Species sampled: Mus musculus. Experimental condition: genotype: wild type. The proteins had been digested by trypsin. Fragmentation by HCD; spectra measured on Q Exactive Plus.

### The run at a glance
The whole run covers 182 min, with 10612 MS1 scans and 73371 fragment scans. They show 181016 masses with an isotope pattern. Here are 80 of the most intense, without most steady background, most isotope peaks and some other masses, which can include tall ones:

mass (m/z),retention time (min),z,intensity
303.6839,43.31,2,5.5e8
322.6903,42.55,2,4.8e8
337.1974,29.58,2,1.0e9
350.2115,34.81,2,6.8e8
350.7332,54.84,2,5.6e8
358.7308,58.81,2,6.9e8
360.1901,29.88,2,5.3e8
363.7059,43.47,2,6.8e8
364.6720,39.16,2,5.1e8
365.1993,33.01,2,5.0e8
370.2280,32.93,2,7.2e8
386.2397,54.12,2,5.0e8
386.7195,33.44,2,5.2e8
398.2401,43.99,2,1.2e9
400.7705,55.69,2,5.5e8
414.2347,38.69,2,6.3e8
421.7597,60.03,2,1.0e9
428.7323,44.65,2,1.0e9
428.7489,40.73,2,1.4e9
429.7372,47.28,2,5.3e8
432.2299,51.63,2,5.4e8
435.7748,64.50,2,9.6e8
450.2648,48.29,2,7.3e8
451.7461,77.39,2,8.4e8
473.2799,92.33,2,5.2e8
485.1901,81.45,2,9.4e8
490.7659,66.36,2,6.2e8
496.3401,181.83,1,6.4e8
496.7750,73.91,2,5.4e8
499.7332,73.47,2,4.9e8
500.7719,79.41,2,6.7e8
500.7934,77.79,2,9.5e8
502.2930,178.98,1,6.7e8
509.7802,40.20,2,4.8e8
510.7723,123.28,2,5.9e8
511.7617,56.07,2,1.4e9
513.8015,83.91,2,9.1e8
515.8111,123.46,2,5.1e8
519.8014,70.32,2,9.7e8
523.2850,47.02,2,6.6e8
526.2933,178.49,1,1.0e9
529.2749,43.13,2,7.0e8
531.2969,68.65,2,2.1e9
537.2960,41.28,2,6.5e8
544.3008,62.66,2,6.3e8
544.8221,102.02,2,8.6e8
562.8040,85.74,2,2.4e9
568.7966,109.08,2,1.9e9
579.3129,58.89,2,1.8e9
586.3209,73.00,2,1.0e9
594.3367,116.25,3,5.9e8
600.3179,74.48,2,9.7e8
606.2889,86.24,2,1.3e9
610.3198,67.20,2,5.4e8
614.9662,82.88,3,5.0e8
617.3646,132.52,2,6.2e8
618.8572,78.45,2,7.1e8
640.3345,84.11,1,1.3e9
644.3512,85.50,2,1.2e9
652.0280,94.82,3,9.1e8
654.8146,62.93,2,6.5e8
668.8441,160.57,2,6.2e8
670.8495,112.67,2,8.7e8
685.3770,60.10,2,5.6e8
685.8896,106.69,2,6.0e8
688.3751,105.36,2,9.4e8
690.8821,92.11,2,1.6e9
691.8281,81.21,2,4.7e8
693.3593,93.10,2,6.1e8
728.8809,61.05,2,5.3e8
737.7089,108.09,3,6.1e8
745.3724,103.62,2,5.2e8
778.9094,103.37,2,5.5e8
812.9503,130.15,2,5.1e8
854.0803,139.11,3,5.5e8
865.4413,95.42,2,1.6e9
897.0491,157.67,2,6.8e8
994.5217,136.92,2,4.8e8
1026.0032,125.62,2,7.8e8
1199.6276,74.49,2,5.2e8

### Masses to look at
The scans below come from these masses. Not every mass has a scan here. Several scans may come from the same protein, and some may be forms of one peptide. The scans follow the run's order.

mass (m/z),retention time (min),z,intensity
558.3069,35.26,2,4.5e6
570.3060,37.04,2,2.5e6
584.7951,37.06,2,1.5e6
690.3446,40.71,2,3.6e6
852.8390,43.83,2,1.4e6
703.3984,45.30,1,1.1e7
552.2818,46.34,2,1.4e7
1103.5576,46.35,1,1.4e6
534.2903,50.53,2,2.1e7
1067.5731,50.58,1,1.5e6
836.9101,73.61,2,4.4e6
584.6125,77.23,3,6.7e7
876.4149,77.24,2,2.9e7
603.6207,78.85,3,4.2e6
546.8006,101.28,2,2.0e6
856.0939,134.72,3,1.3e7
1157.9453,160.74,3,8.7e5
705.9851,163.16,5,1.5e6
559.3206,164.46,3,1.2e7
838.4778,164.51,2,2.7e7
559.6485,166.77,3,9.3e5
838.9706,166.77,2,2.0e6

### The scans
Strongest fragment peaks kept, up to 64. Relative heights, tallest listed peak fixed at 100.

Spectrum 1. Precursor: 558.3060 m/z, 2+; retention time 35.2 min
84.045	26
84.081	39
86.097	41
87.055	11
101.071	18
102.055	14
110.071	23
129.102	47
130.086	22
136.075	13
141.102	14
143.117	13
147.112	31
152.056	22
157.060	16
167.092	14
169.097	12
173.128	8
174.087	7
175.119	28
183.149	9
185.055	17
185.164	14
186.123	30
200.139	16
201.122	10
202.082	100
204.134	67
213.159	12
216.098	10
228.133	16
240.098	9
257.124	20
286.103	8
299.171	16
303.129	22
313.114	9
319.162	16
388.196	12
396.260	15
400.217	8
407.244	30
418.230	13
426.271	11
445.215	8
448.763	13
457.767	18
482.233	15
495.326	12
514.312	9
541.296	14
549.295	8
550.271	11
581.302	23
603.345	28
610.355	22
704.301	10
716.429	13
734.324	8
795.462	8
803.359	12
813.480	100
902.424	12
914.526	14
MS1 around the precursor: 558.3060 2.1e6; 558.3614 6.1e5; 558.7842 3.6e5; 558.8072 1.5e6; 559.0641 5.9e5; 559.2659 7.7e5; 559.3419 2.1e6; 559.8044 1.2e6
Ranked matches:
1) SNTPIK(+57.02)VDGK - 0.90
From: Glucose-6-phosphate isomerase (Gpi, P06745)
Peak identities: 84.08 (imm. K-17); 86.10 (imm. L/I); 87.06 (imm. N); 129.10 (y1-18); 130.09 (y1-17); 147.11 (y1); 174.09 (a2); 185.06 (b2-17); 186.12 (y2-18); 202.08 (b2); 204.13 (y2); 216.10 (int. NT); 286.10 (b3-17); 303.13 (b3); 319.16 (y3); 396.26 (int. PIK(+57.02)); 400.22 (y4-18); 407.24 (y7^2+); 418.23 (y4); 448.76 (y8-18^2+); 457.77 (y8^2+); 495.33 (int. PIK(+57.02)V); 549.30 (p-18^2+); 603.35 (y5); 610.36 (int. PIK(+57.02)VD); 716.43 (y6); 813.48 (y7); 914.53 (y8)

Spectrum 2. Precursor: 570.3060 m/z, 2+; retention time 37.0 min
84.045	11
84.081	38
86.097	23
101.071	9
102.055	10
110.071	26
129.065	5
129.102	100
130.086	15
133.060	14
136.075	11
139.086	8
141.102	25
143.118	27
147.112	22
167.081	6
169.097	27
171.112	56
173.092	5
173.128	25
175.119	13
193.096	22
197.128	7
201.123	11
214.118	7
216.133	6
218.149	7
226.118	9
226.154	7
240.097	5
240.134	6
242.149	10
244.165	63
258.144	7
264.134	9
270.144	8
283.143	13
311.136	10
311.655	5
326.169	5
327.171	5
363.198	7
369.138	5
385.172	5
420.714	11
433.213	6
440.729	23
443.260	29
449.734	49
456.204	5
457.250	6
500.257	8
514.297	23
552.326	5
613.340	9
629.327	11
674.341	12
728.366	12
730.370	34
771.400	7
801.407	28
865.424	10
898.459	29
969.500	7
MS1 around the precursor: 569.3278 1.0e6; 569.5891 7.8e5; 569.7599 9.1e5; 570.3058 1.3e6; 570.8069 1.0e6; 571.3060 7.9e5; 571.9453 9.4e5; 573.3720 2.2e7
Ranked matches:
1) VAAPATDAPQAK - 0.99
From: Neural cell adhesion molecule 1 (Ncam1, P13595)
Peak identities: 84.05 (imm. Q-17); 84.08 (imm. K-17); 101.07 (imm. Q); 129.10 (y1-18); 130.09 (y1-17); 143.12 (a2); 147.11 (y1); 171.11 (b2); 201.12 (y2-17); 218.15 (y2); 240.13 (int. AAP); 242.15 (b3); 270.14 (int. PAT); 385.17 (int. PATD); 440.73 (y9-18^2+); 443.26 (y4); 449.73 (y9^2+); 456.20 (int. PATDA); 514.30 (y5); 629.33 (y6); 730.37 (y7); 801.41 (y8); 898.46 (y9); 969.50 (y10)

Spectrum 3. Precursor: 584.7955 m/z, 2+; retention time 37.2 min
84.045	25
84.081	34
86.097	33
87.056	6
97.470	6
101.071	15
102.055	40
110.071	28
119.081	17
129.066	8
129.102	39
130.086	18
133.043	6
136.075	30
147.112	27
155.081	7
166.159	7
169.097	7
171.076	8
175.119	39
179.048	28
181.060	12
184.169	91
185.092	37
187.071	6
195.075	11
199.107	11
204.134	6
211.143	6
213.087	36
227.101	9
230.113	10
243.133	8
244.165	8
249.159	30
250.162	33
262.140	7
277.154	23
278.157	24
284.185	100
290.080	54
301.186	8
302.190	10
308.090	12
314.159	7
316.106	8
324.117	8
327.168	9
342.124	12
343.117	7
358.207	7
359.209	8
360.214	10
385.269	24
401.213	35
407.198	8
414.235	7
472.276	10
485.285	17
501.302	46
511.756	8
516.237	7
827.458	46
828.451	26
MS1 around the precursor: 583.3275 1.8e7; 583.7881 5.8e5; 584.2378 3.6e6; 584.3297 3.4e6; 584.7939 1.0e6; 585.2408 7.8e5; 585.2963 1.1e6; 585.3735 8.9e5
Ranked matches:
1) DPEPTQPGTVK - 0.75
From: Neural cell adhesion molecule 1 (Ncam1, P13595), if the peptide is right
Peak identities: 84.05 (imm. E-18); 84.08 (imm. K-17); 101.07 (imm. Q); 102.06 (imm. E); 129.10 (y1-18); 130.09 (y1-17); 147.11 (y1); 185.09 (a2); 195.08 (b2-18); 213.09 (b2); 324.12 (b3-18); 414.24 (y8^2+); 501.30 (y5); 827.46 (y8)

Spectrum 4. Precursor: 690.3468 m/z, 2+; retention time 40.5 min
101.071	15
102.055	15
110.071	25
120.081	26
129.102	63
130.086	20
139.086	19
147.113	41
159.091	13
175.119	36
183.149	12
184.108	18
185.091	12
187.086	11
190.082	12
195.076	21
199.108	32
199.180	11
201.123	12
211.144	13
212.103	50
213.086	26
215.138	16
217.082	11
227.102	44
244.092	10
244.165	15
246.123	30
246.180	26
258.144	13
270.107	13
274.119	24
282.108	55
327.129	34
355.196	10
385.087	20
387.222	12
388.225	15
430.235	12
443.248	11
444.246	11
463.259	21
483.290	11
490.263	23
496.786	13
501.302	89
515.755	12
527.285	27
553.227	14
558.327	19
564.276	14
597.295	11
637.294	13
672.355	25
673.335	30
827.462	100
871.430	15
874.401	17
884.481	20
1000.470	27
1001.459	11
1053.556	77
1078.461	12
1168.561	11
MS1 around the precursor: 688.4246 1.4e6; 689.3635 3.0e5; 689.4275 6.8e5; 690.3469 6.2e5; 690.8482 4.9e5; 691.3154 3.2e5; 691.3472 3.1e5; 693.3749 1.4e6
Ranked matches:
1) (+57.02)-GPDPEPTQPGTVK - 0.70
From: Neural cell adhesion molecule 1 (Ncam1, P13595), if the peptide is right
Peak identities: 101.07 (imm. Q); 102.06 (imm. E); 129.10 (y1-18); 130.09 (y1-17); 147.11 (y1); 184.11 (a2); 212.10 (b2); 246.18 (y2); 258.14 (int. GTV); 327.13 (b3); 355.20 (int. PGTV); 387.22 (y4-17); 483.29 (y5-18); 501.30 (y5); 527.29 (y10^2+); 553.23 (b5); 827.46 (y8); 1053.56 (y10)

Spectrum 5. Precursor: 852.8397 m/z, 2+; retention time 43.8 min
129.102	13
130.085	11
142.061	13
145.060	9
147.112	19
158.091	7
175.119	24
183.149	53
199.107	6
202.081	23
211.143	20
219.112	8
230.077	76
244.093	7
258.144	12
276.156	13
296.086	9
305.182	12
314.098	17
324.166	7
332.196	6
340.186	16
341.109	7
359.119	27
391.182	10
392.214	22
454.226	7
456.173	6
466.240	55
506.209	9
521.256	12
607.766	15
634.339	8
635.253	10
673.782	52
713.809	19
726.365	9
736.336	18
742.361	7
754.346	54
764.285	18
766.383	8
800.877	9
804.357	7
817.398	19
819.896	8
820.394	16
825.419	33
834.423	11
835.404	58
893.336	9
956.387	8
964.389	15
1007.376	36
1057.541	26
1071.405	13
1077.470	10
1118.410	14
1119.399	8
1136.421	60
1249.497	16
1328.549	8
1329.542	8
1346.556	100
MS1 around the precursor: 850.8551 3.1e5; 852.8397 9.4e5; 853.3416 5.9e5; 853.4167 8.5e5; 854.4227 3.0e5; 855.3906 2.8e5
Ranked matches:
1) (+57.02)-DGEPIENEEEDDEK - 0.60
2) D(+57.02)GEPIENEEEDDEK - 0.10
From: Neural cell adhesion molecule 1 (Ncam1, P13595), if the peptide is right
Peak identities (best match): 129.10 (y1-18); 130.09 (y1-17); 145.06 (a1); 147.11 (y1); 183.15 (int. PI-28); 202.08 (a2); 211.14 (int. PI); 230.08 (b2); 244.09 (int. EN); 258.14 (y2-18); 276.16 (y2); 340.19 (int. EPI); 341.11 (b3-18); 359.12 (b3); 391.18 (y3); 454.23 (int. PIEN); 456.17 (b4); 506.21 (y4); 635.25 (y5); 673.78 (y11^2+); 764.29 (y6); 893.34 (y7); 1007.38 (y8); 1118.41 (y9-18); 1119.40 (y9-17); 1136.42 (y9); 1249.50 (y10); 1328.55 (y11-18); 1329.54 (y11-17); 1346.56 (y11)

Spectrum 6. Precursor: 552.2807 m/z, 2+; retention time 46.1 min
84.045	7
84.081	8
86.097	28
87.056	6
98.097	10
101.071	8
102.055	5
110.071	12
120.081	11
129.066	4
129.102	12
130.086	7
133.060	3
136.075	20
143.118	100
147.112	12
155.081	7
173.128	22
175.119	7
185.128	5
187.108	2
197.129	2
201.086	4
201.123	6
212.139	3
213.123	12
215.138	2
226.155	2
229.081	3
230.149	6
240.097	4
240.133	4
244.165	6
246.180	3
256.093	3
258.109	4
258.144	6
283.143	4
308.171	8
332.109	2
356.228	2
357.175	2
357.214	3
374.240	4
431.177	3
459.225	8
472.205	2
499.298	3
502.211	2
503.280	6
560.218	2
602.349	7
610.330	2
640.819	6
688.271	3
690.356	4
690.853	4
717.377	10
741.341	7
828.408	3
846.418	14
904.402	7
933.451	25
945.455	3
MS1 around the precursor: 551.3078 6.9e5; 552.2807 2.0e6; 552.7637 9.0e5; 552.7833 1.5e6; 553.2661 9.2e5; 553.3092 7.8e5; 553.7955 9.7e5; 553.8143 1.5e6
Ranked matches:
1) (+57.02)-LSEDVEQVK - 0.85
From: Syntaxin-1B (Stx1b, P61264)
Peak identities: 84.05 (imm. E-18); 84.08 (imm. K-17); 86.10 (imm. L/I); 101.07 (imm. Q); 102.06 (imm. E); 129.10 (y1-18); 130.09 (y1-17); 143.12 (a1); 147.11 (y1); 230.15 (a2); 240.10 (int. EQ-18); 240.13 (b2-18); 246.18 (y2); 258.11 (int. EQ); 258.14 (b2); 332.11 (int. SED); 356.23 (y3-18); 357.18 (int. VEQ); 357.21 (y3-17); 374.24 (y3); 431.18 (int. SEDV); 472.21 (int. DVEQ); 502.21 (b4); 503.28 (y4); 602.35 (y5); 717.38 (y6); 828.41 (y7-18); 846.42 (y7); 933.45 (y8)

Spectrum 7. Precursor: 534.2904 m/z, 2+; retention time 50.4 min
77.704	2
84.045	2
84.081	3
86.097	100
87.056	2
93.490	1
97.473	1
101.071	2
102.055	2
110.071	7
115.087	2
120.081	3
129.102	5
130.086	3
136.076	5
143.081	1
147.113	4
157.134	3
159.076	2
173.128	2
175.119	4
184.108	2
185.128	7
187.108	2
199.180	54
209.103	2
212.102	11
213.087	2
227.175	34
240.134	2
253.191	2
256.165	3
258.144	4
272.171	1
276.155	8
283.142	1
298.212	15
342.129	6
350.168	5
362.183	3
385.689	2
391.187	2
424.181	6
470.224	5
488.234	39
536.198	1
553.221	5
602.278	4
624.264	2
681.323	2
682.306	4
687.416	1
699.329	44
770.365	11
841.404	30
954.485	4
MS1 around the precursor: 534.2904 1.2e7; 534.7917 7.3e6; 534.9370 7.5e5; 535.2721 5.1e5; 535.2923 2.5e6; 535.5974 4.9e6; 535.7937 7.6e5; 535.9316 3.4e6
Ranked matches:
1) ILAAPNPDEK - 0.99
From: Syntaxin-1B (Stx1b, P61264)
Peak identities: 84.05 (imm. E-18); 84.08 (imm. K-17); 86.10 (imm. L/I); 87.06 (imm. N); 102.06 (imm. E); 115.09 (int. AA-28); 129.10 (y1-18); 130.09 (y1-17); 143.08 (int. AA); 147.11 (y1); 157.13 (int. LA-28); 184.11 (int. PN-28); 185.13 (int. LA); 199.18 (a2); 212.10 (int. PN); 213.09 (int. PD); 227.18 (b2); 240.13 (int. AAP); 256.17 (int. LAA); 258.14 (y2-18); 276.16 (y2); 283.14 (int. APN); 298.21 (b3); 342.13 (int. PDE); 350.17 (y6^2+); 385.69 (y7^2+); 424.18 (int. PNPD); 470.22 (y4-18); 488.23 (y4); 553.22 (int. PNPDE); 602.28 (y5); 681.32 (y6-18); 682.31 (y6-17); 699.33 (y6); 770.37 (y7); 841.40 (y8); 954.49 (y9)

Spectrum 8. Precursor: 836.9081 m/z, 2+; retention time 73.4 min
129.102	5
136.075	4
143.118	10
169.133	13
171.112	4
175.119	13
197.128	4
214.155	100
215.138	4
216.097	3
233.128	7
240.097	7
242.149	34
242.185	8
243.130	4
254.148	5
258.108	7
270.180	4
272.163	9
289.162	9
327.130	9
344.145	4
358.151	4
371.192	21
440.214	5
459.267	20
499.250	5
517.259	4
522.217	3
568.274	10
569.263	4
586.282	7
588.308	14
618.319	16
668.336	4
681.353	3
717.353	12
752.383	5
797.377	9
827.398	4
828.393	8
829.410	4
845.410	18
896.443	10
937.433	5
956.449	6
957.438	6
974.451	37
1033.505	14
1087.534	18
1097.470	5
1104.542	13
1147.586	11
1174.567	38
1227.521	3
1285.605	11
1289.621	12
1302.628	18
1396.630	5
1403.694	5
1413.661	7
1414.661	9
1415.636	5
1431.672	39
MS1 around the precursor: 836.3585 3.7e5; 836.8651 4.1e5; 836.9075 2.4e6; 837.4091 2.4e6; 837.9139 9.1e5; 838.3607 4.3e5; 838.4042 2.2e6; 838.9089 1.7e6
Ranked matches:
1) (+57.02)-AIEQSIEQEEGLNR - 0.65
From: Syntaxin-1B (Stx1b, P61264), if the peptide is right
Peak identities: 143.12 (int. GL-28); 171.11 (int. GL); 175.12 (y1); 214.16 (a2); 216.10 (int. QS); 240.10 (int. EQ-18); 242.15 (b2); 258.11 (int. EQ); 289.16 (y2); 371.19 (b3); 459.27 (y4); 499.25 (b4); 568.27 (b5-18); 586.28 (b5); 588.31 (y5); 681.35 (b6-18); 717.35 (y6); 827.40 (y7-18); 828.39 (p-17^2+); 845.41 (y7); 956.45 (y8-18); 974.45 (y8); 1087.53 (y9); 1174.57 (y10); 1285.61 (y11-17); 1302.63 (y11); 1413.66 (y12-18); 1414.66 (y12-18 isotope); 1431.67 (y12)

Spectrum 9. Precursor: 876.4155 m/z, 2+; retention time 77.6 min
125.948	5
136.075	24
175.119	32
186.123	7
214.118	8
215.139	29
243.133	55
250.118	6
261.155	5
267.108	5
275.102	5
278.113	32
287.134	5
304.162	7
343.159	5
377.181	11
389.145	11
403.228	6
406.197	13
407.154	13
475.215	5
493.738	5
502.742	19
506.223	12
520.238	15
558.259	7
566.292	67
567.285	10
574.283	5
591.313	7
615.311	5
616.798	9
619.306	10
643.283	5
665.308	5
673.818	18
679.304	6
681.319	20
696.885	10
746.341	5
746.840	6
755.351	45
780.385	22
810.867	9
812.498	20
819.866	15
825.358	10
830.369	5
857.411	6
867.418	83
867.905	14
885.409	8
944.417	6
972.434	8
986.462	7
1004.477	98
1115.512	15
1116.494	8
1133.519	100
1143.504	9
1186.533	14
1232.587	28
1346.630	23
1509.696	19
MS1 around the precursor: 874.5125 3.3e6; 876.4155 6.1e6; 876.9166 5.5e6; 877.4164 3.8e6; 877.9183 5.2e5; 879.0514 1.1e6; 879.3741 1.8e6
Ranked matches:
1) IEYNVEHSVDYVER - 0.99
From: Syntaxin-1B (Stx1b, P61264)
Peak identities: 136.08 (imm. Y); 175.12 (y1); 186.12 (int. NV-28); 214.12 (int. NV); 215.14 (a2); 243.13 (b2); 250.12 (int. YN-28); 267.11 (int. EH); 278.11 (int. YN); 287.13 (y2-17); 304.16 (y2); 343.16 (int. NVE); 377.18 (int. YNV); 389.15 (int. EYN-18); 403.23 (y3); 406.20 (b3); 407.15 (int. EYN); 493.74 (y8-18^2+); 502.74 (y8^2+); 506.22 (int. EYNV); 520.24 (b4); 558.26 (y9-18^2+); 566.29 (y4); 591.31 (a5); 616.80 (y10^2+); 619.31 (b5); 665.31 (y11-17^2+); 673.82 (y11^2+); 681.32 (y5); 746.34 (y12-18^2+); 746.84 (y12-17^2+); 755.35 (y12^2+); 780.39 (y6); 810.87 (y13-18^2+); 819.87 (y13^2+); 857.41 (a7); 867.42 (y7); 867.91 (p-17^2+); 885.41 (b7); 972.43 (b8); 986.46 (y8-18); 1004.48 (y8); 1115.51 (y9-18); 1116.49 (y9-17); 1133.52 (y9); 1186.53 (b10); 1232.59 (y10); 1346.63 (y11); 1509.70 (y12)

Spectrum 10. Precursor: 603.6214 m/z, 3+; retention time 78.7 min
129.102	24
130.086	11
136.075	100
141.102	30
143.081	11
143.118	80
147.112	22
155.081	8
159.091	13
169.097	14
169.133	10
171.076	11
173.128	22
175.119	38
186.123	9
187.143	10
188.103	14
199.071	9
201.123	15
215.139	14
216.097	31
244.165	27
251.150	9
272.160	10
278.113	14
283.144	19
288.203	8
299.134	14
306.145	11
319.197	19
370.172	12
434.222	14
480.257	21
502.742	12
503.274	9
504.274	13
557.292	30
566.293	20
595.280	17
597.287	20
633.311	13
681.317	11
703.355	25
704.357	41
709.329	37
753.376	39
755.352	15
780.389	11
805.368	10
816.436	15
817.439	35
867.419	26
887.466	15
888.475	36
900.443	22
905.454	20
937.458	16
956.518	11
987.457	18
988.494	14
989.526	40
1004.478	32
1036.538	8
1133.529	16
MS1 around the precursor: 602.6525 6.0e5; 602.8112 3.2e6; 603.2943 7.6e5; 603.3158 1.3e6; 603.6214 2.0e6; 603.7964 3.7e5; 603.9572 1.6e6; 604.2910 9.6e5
Against scan 9, this peptide measures about 57.03 Da heavier. The peaks in common include that scan's y4, y5, y6, y7, y8, y8^2+, y9 and y12^2+.
Ranked matches:
1) (+57.02)-IEYNVEHSVDYVER - 0.70
From: Syntaxin-1B (Stx1b, P61264), if the peptide is right
Peak identities: 136.08 (imm. Y); 143.12 (a1); 175.12 (y1); 272.16 (a2); 502.74 (y8^2+); 566.29 (y4); 681.32 (y5); 755.35 (y12^2+); 780.39 (y6); 805.37 (b6); 867.42 (y7); 987.46 (y8-17); 1004.48 (y8); 1133.53 (y9)

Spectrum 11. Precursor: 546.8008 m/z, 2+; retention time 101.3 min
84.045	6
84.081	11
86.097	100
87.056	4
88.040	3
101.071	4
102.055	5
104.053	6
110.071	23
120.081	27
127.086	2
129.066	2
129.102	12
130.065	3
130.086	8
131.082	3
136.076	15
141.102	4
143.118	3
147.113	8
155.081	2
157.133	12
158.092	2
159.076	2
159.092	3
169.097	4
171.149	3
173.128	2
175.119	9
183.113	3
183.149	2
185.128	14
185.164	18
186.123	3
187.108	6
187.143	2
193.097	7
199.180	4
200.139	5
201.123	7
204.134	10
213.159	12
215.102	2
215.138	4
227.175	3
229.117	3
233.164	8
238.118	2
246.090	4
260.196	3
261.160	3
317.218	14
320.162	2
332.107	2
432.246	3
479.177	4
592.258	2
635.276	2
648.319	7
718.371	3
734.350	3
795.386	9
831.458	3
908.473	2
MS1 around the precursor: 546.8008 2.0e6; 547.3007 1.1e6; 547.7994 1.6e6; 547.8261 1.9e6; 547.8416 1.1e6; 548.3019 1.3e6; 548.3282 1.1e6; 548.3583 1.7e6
Ranked matches:
1) LAIFTDDIK(+57.02) - 0.50
2) LAIFTDD(+57.02)IK - 0.20
From: Syntaxin-1B (Stx1b, P61264), if the peptide is right
Peak identities (best match): 86.10 (imm. L/I); 88.04 (imm. D); 120.08 (imm. F); 157.13 (a2); 185.13 (b2); 186.12 (y1-18); 187.11 (y1-17); 201.12 (int. DI-28); 204.13 (y1); 229.12 (int. DI); 233.16 (int. IF-28); 261.16 (int. IF); 317.22 (y2); 332.11 (int. TDD); 432.25 (y3); 479.18 (int. FTDD); 648.32 (y5); 795.39 (y6); 908.47 (y7)

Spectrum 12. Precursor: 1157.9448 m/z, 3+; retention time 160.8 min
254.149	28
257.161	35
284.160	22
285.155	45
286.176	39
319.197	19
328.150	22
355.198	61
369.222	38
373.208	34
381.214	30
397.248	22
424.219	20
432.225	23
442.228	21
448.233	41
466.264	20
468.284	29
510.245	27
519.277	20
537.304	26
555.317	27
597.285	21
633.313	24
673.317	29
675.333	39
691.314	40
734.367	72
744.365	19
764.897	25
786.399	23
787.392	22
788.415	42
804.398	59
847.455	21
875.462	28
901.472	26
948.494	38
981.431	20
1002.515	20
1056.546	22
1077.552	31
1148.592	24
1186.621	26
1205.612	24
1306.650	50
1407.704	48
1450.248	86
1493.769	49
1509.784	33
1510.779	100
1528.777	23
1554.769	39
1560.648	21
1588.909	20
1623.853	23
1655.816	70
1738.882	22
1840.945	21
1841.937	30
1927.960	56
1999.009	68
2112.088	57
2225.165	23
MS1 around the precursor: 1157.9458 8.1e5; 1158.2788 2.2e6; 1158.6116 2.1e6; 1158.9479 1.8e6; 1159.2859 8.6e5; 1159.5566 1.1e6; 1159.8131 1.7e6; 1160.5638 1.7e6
Ranked matches:
1) TLASLSPETSLFIIASK(+57.02)TFTTQETITNAETAK - 0.90
From: Glucose-6-phosphate isomerase (Gpi, P06745)
Peak identities: 286.18 (b3); 319.20 (y3); 328.15 (int. PET); 355.20 (b4-18); 373.21 (b4); 468.28 (b5-18); 519.28 (y5); 555.32 (b6-18); 633.31 (y6); 675.33 (int. PETSLF); 734.37 (y7); 847.46 (y8); 948.49 (y9); 1056.55 (y19^2+); 1077.55 (y10); 1186.62 (y21^2+); 1205.61 (y11); 1306.65 (y12); 1407.70 (y13); 1450.25 (y26^2+); 1493.77 (y27^2+); 1554.77 (y14); 1655.82 (y15); 1840.95 (y16); 1841.94 (y16 isotope); 1927.96 (y17); 1999.01 (y18); 2112.09 (y19); 2225.17 (y20)

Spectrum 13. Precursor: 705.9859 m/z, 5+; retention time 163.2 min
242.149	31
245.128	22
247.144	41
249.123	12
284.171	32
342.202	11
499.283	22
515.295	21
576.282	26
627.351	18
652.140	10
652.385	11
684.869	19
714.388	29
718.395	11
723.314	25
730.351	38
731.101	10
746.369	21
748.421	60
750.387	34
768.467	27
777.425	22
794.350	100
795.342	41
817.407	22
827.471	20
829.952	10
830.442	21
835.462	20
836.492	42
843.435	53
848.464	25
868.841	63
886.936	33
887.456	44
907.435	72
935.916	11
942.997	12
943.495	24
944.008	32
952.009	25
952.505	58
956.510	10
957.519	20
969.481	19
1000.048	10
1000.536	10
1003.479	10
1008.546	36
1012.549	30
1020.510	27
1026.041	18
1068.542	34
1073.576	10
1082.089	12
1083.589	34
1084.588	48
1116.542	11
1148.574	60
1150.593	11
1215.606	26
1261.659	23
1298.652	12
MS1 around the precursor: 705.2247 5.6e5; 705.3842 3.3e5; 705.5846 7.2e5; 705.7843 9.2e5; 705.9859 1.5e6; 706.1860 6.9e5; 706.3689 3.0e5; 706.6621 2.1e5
Ranked matches:
1) VFEGNRPTNSIVFTKLTPFILGALIAM(+15.99)YEHK with an M+3 precursor - 0.90
From: Glucose-6-phosphate isomerase (Gpi, P06745)
Peak identities: 242.15 (int. LGA); 247.14 (b2); 284.17 (y2); 576.28 (y4); 723.31 (y5); 730.35 (y6-64); 794.35 (y6); 843.44 (y7-64); 907.44 (y7); 944.01 (b17-18^2+); 1003.48 (y8-17); 1020.51 (y8); 1148.57 (y10); 1215.61 (b11); 1261.66 (y11)

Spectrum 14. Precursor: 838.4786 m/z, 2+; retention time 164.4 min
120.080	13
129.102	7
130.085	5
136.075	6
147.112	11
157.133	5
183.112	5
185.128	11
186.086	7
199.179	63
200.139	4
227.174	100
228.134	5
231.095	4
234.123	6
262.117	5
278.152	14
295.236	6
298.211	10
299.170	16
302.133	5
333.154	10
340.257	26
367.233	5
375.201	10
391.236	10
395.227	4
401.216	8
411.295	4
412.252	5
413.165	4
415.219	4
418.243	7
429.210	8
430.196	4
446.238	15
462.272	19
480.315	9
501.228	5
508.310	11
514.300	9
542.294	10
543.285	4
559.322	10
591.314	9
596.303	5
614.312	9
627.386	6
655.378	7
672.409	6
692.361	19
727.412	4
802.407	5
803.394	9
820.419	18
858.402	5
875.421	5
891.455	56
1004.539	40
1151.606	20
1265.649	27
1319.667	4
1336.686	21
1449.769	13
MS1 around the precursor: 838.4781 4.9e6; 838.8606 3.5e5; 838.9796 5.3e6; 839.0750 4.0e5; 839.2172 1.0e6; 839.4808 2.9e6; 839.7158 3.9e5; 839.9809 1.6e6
Ranked matches:
1) ILLANFLAQTEALMK - 0.99
From: Glucose-6-phosphate isomerase (Gpi, P06745)
Peak identities: 120.08 (imm. F); 129.10 (y1-18); 130.09 (y1-17); 147.11 (y1); 157.13 (int. LA-28); 185.13 (int. LA); 186.09 (int. AN); 199.18 (a2); 227.17 (b2); 231.10 (int. TE); 234.12 (int. NF-28); 262.12 (int. NF); 278.15 (y2); 298.21 (int. LLA); 299.17 (int. LAN); 302.13 (int. TEA); 333.15 (int. ANF); 340.26 (b3); 375.20 (int. NFL); 391.24 (y3); 411.30 (b4); 412.25 (int. LLAN); 415.22 (int. TEAL); 446.24 (int. LANF); 462.27 (y4); 508.31 (b5-17); 591.31 (y5); 655.38 (b6-17); 672.41 (b6); 692.36 (y6); 802.41 (y7-18); 803.39 (y7-17); 820.42 (y7); 891.46 (y8); 1004.54 (y9); 1151.61 (y10); 1265.65 (y11); 1319.67 (y12-17); 1336.69 (y12); 1449.77 (y13)

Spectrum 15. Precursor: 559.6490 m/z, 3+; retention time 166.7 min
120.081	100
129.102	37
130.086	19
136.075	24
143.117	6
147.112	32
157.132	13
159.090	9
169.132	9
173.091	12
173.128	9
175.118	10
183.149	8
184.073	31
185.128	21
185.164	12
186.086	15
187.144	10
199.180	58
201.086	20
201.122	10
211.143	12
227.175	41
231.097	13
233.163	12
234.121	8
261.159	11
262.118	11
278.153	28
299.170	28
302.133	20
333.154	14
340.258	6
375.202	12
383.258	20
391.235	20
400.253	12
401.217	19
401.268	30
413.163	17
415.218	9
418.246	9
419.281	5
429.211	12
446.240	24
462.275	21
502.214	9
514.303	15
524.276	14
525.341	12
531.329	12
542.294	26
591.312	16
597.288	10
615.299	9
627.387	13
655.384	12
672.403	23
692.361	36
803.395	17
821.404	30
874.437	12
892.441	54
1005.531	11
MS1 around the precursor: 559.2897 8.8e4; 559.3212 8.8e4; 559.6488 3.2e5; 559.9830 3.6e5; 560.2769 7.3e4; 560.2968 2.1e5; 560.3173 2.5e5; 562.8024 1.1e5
Relative to scan 14, this peptide measures about 0.98 Da heavier. Shared peaks include scan 14's b3, b6, y1, y2, y3, y4, y5 and y6. Moved by the same mass: scan 14's y7 to 821.40, y8 to 892.44, y9 to 1005.53.
Ranked matches:
1) ILLANFLAQ(+0.98)TEALMK - 0.99
From: Glucose-6-phosphate isomerase (Gpi, P06745)
Peak identities: 120.08 (imm. F); 129.10 (y1-18); 130.09 (y1-17); 147.11 (y1); 157.13 (int. LA-28); 173.09 (int. AQ(+0.98)-28); 185.13 (int. LA); 186.09 (int. AN); 199.18 (a2); 201.09 (int. AQ(+0.98)); 227.18 (b2); 231.10 (int. Q(+0.98)T); 233.16 (int. FL-28); 234.12 (int. NF-28); 261.16 (int. FL); 262.12 (int. NF); 278.15 (y2); 299.17 (int. LAN); 302.13 (int. AQ(+0.98)T); 333.15 (int. ANF); 340.26 (b3); 375.20 (int. NFL); 391.24 (y3); 415.22 (int. LAQ(+0.98)T); 446.24 (int. LANF); 462.28 (y4); 525.34 (b5); 591.31 (y5); 655.38 (b6-17); 672.40 (b6); 692.36 (y6); 803.40 (y7-18); 821.40 (y7); 874.44 (y8-18); 892.44 (y8); 1005.53 (y9)

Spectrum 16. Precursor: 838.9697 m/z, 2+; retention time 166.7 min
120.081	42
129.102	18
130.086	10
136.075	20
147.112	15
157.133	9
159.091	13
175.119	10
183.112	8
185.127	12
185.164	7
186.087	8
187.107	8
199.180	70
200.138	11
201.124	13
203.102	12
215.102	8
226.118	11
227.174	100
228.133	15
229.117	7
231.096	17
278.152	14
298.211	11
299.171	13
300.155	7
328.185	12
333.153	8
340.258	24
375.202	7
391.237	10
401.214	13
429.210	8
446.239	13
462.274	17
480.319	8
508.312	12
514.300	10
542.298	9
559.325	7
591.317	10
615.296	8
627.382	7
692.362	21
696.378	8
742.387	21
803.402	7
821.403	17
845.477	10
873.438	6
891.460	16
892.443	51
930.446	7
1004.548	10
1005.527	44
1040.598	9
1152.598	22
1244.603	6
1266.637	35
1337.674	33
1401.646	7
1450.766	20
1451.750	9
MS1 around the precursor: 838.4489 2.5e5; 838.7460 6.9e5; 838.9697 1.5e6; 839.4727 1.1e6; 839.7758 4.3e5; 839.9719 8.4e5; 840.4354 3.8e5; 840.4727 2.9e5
Same neutral mass as scan 15, at another charge and at about the same time. The peaks in common include scan 15's y2, y3, y4, y5, y6, y7, y8 and y9.
Ranked matches:
1) ILLANFLAQ(+0.98)TEALMK - 0.99
From: Glucose-6-phosphate isomerase (Gpi, P06745)
Peak identities: 120.08 (imm. F); 129.10 (y1-18); 130.09 (y1-17); 147.11 (y1); 157.13 (int. LA-28); 185.13 (int. LA); 186.09 (int. AN); 199.18 (a2); 203.10 (int. Q(+0.98)T-28); 227.17 (b2); 231.10 (int. Q(+0.98)T); 278.15 (y2); 298.21 (int. LLA); 299.17 (int. LAN); 333.15 (int. ANF); 340.26 (b3); 375.20 (int. NFL); 391.24 (y3); 446.24 (int. LANF); 462.27 (y4); 508.31 (b5-17); 591.32 (y5); 692.36 (y6); 803.40 (y7-18); 821.40 (y7); 892.44 (y8); 1005.53 (y9); 1152.60 (y10); 1266.64 (y11); 1337.67 (y12); 1450.77 (y13)

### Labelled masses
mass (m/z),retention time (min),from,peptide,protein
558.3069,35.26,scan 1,SNTPIK(+57.02)VDGK,Gpi
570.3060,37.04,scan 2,VAAPATDAPQAK,Ncam1
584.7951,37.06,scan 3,DPEPTQPGTVK (uncertain),"Ncam1, if the peptide is right"
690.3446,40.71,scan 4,(+57.02)-GPDPEPTQPGTVK (uncertain),"Ncam1, if the peptide is right"
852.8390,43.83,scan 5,(+57.02)-DGEPIENEEEDDEK (uncertain),"Ncam1, if the peptide is right"
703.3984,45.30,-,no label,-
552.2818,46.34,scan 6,(+57.02)-LSEDVEQVK,Stx1b
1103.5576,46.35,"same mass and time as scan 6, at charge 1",(+57.02)-LSEDVEQVK,Stx1b
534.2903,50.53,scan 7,ILAAPNPDEK,Stx1b
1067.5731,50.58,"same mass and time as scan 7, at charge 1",ILAAPNPDEK,Stx1b
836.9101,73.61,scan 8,(+57.02)-AIEQSIEQEEGLNR (uncertain),"Stx1b, if the peptide is right"
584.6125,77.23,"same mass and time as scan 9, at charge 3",IEYNVEHSVDYVER,Stx1b
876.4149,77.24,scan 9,IEYNVEHSVDYVER,Stx1b
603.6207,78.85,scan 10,(+57.02)-IEYNVEHSVDYVER (uncertain),"Stx1b, if the peptide is right"
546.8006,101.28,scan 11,LAIFTDDIK(+57.02) (uncertain),"Stx1b, if the peptide is right"
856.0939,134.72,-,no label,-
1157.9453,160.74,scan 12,TLASLSPETSLFIIASK(+57.02)TFTTQETITNAETAK,Gpi
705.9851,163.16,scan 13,VFEGNRPTNSIVFTKLTPFILGALIAM(+15.99)YEHK with an M+3 precursor,Gpi
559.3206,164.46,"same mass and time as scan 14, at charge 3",ILLANFLAQTEALMK,Gpi
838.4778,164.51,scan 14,ILLANFLAQTEALMK,Gpi
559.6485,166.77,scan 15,ILLANFLAQ(+0.98)TEALMK,Gpi
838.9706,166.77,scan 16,ILLANFLAQ(+0.98)TEALMK,Gpi

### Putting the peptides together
- Scans 1, 12, 13, 14, 15 and 16: 4 peptides of Glucose-6-phosphate isomerase (Gpi, P06745). These scans cover residues 107-116, 195-226, 424-438 and 467-497 of its 558 residues.
- Scans 6, 7 and 9: 3 peptides of Syntaxin-1B (Stx1b, P61264). These scans cover residues 46-54, 60-69 and 232-245 of its 288 residues. Scans 8, 10 and 11 may belong here too.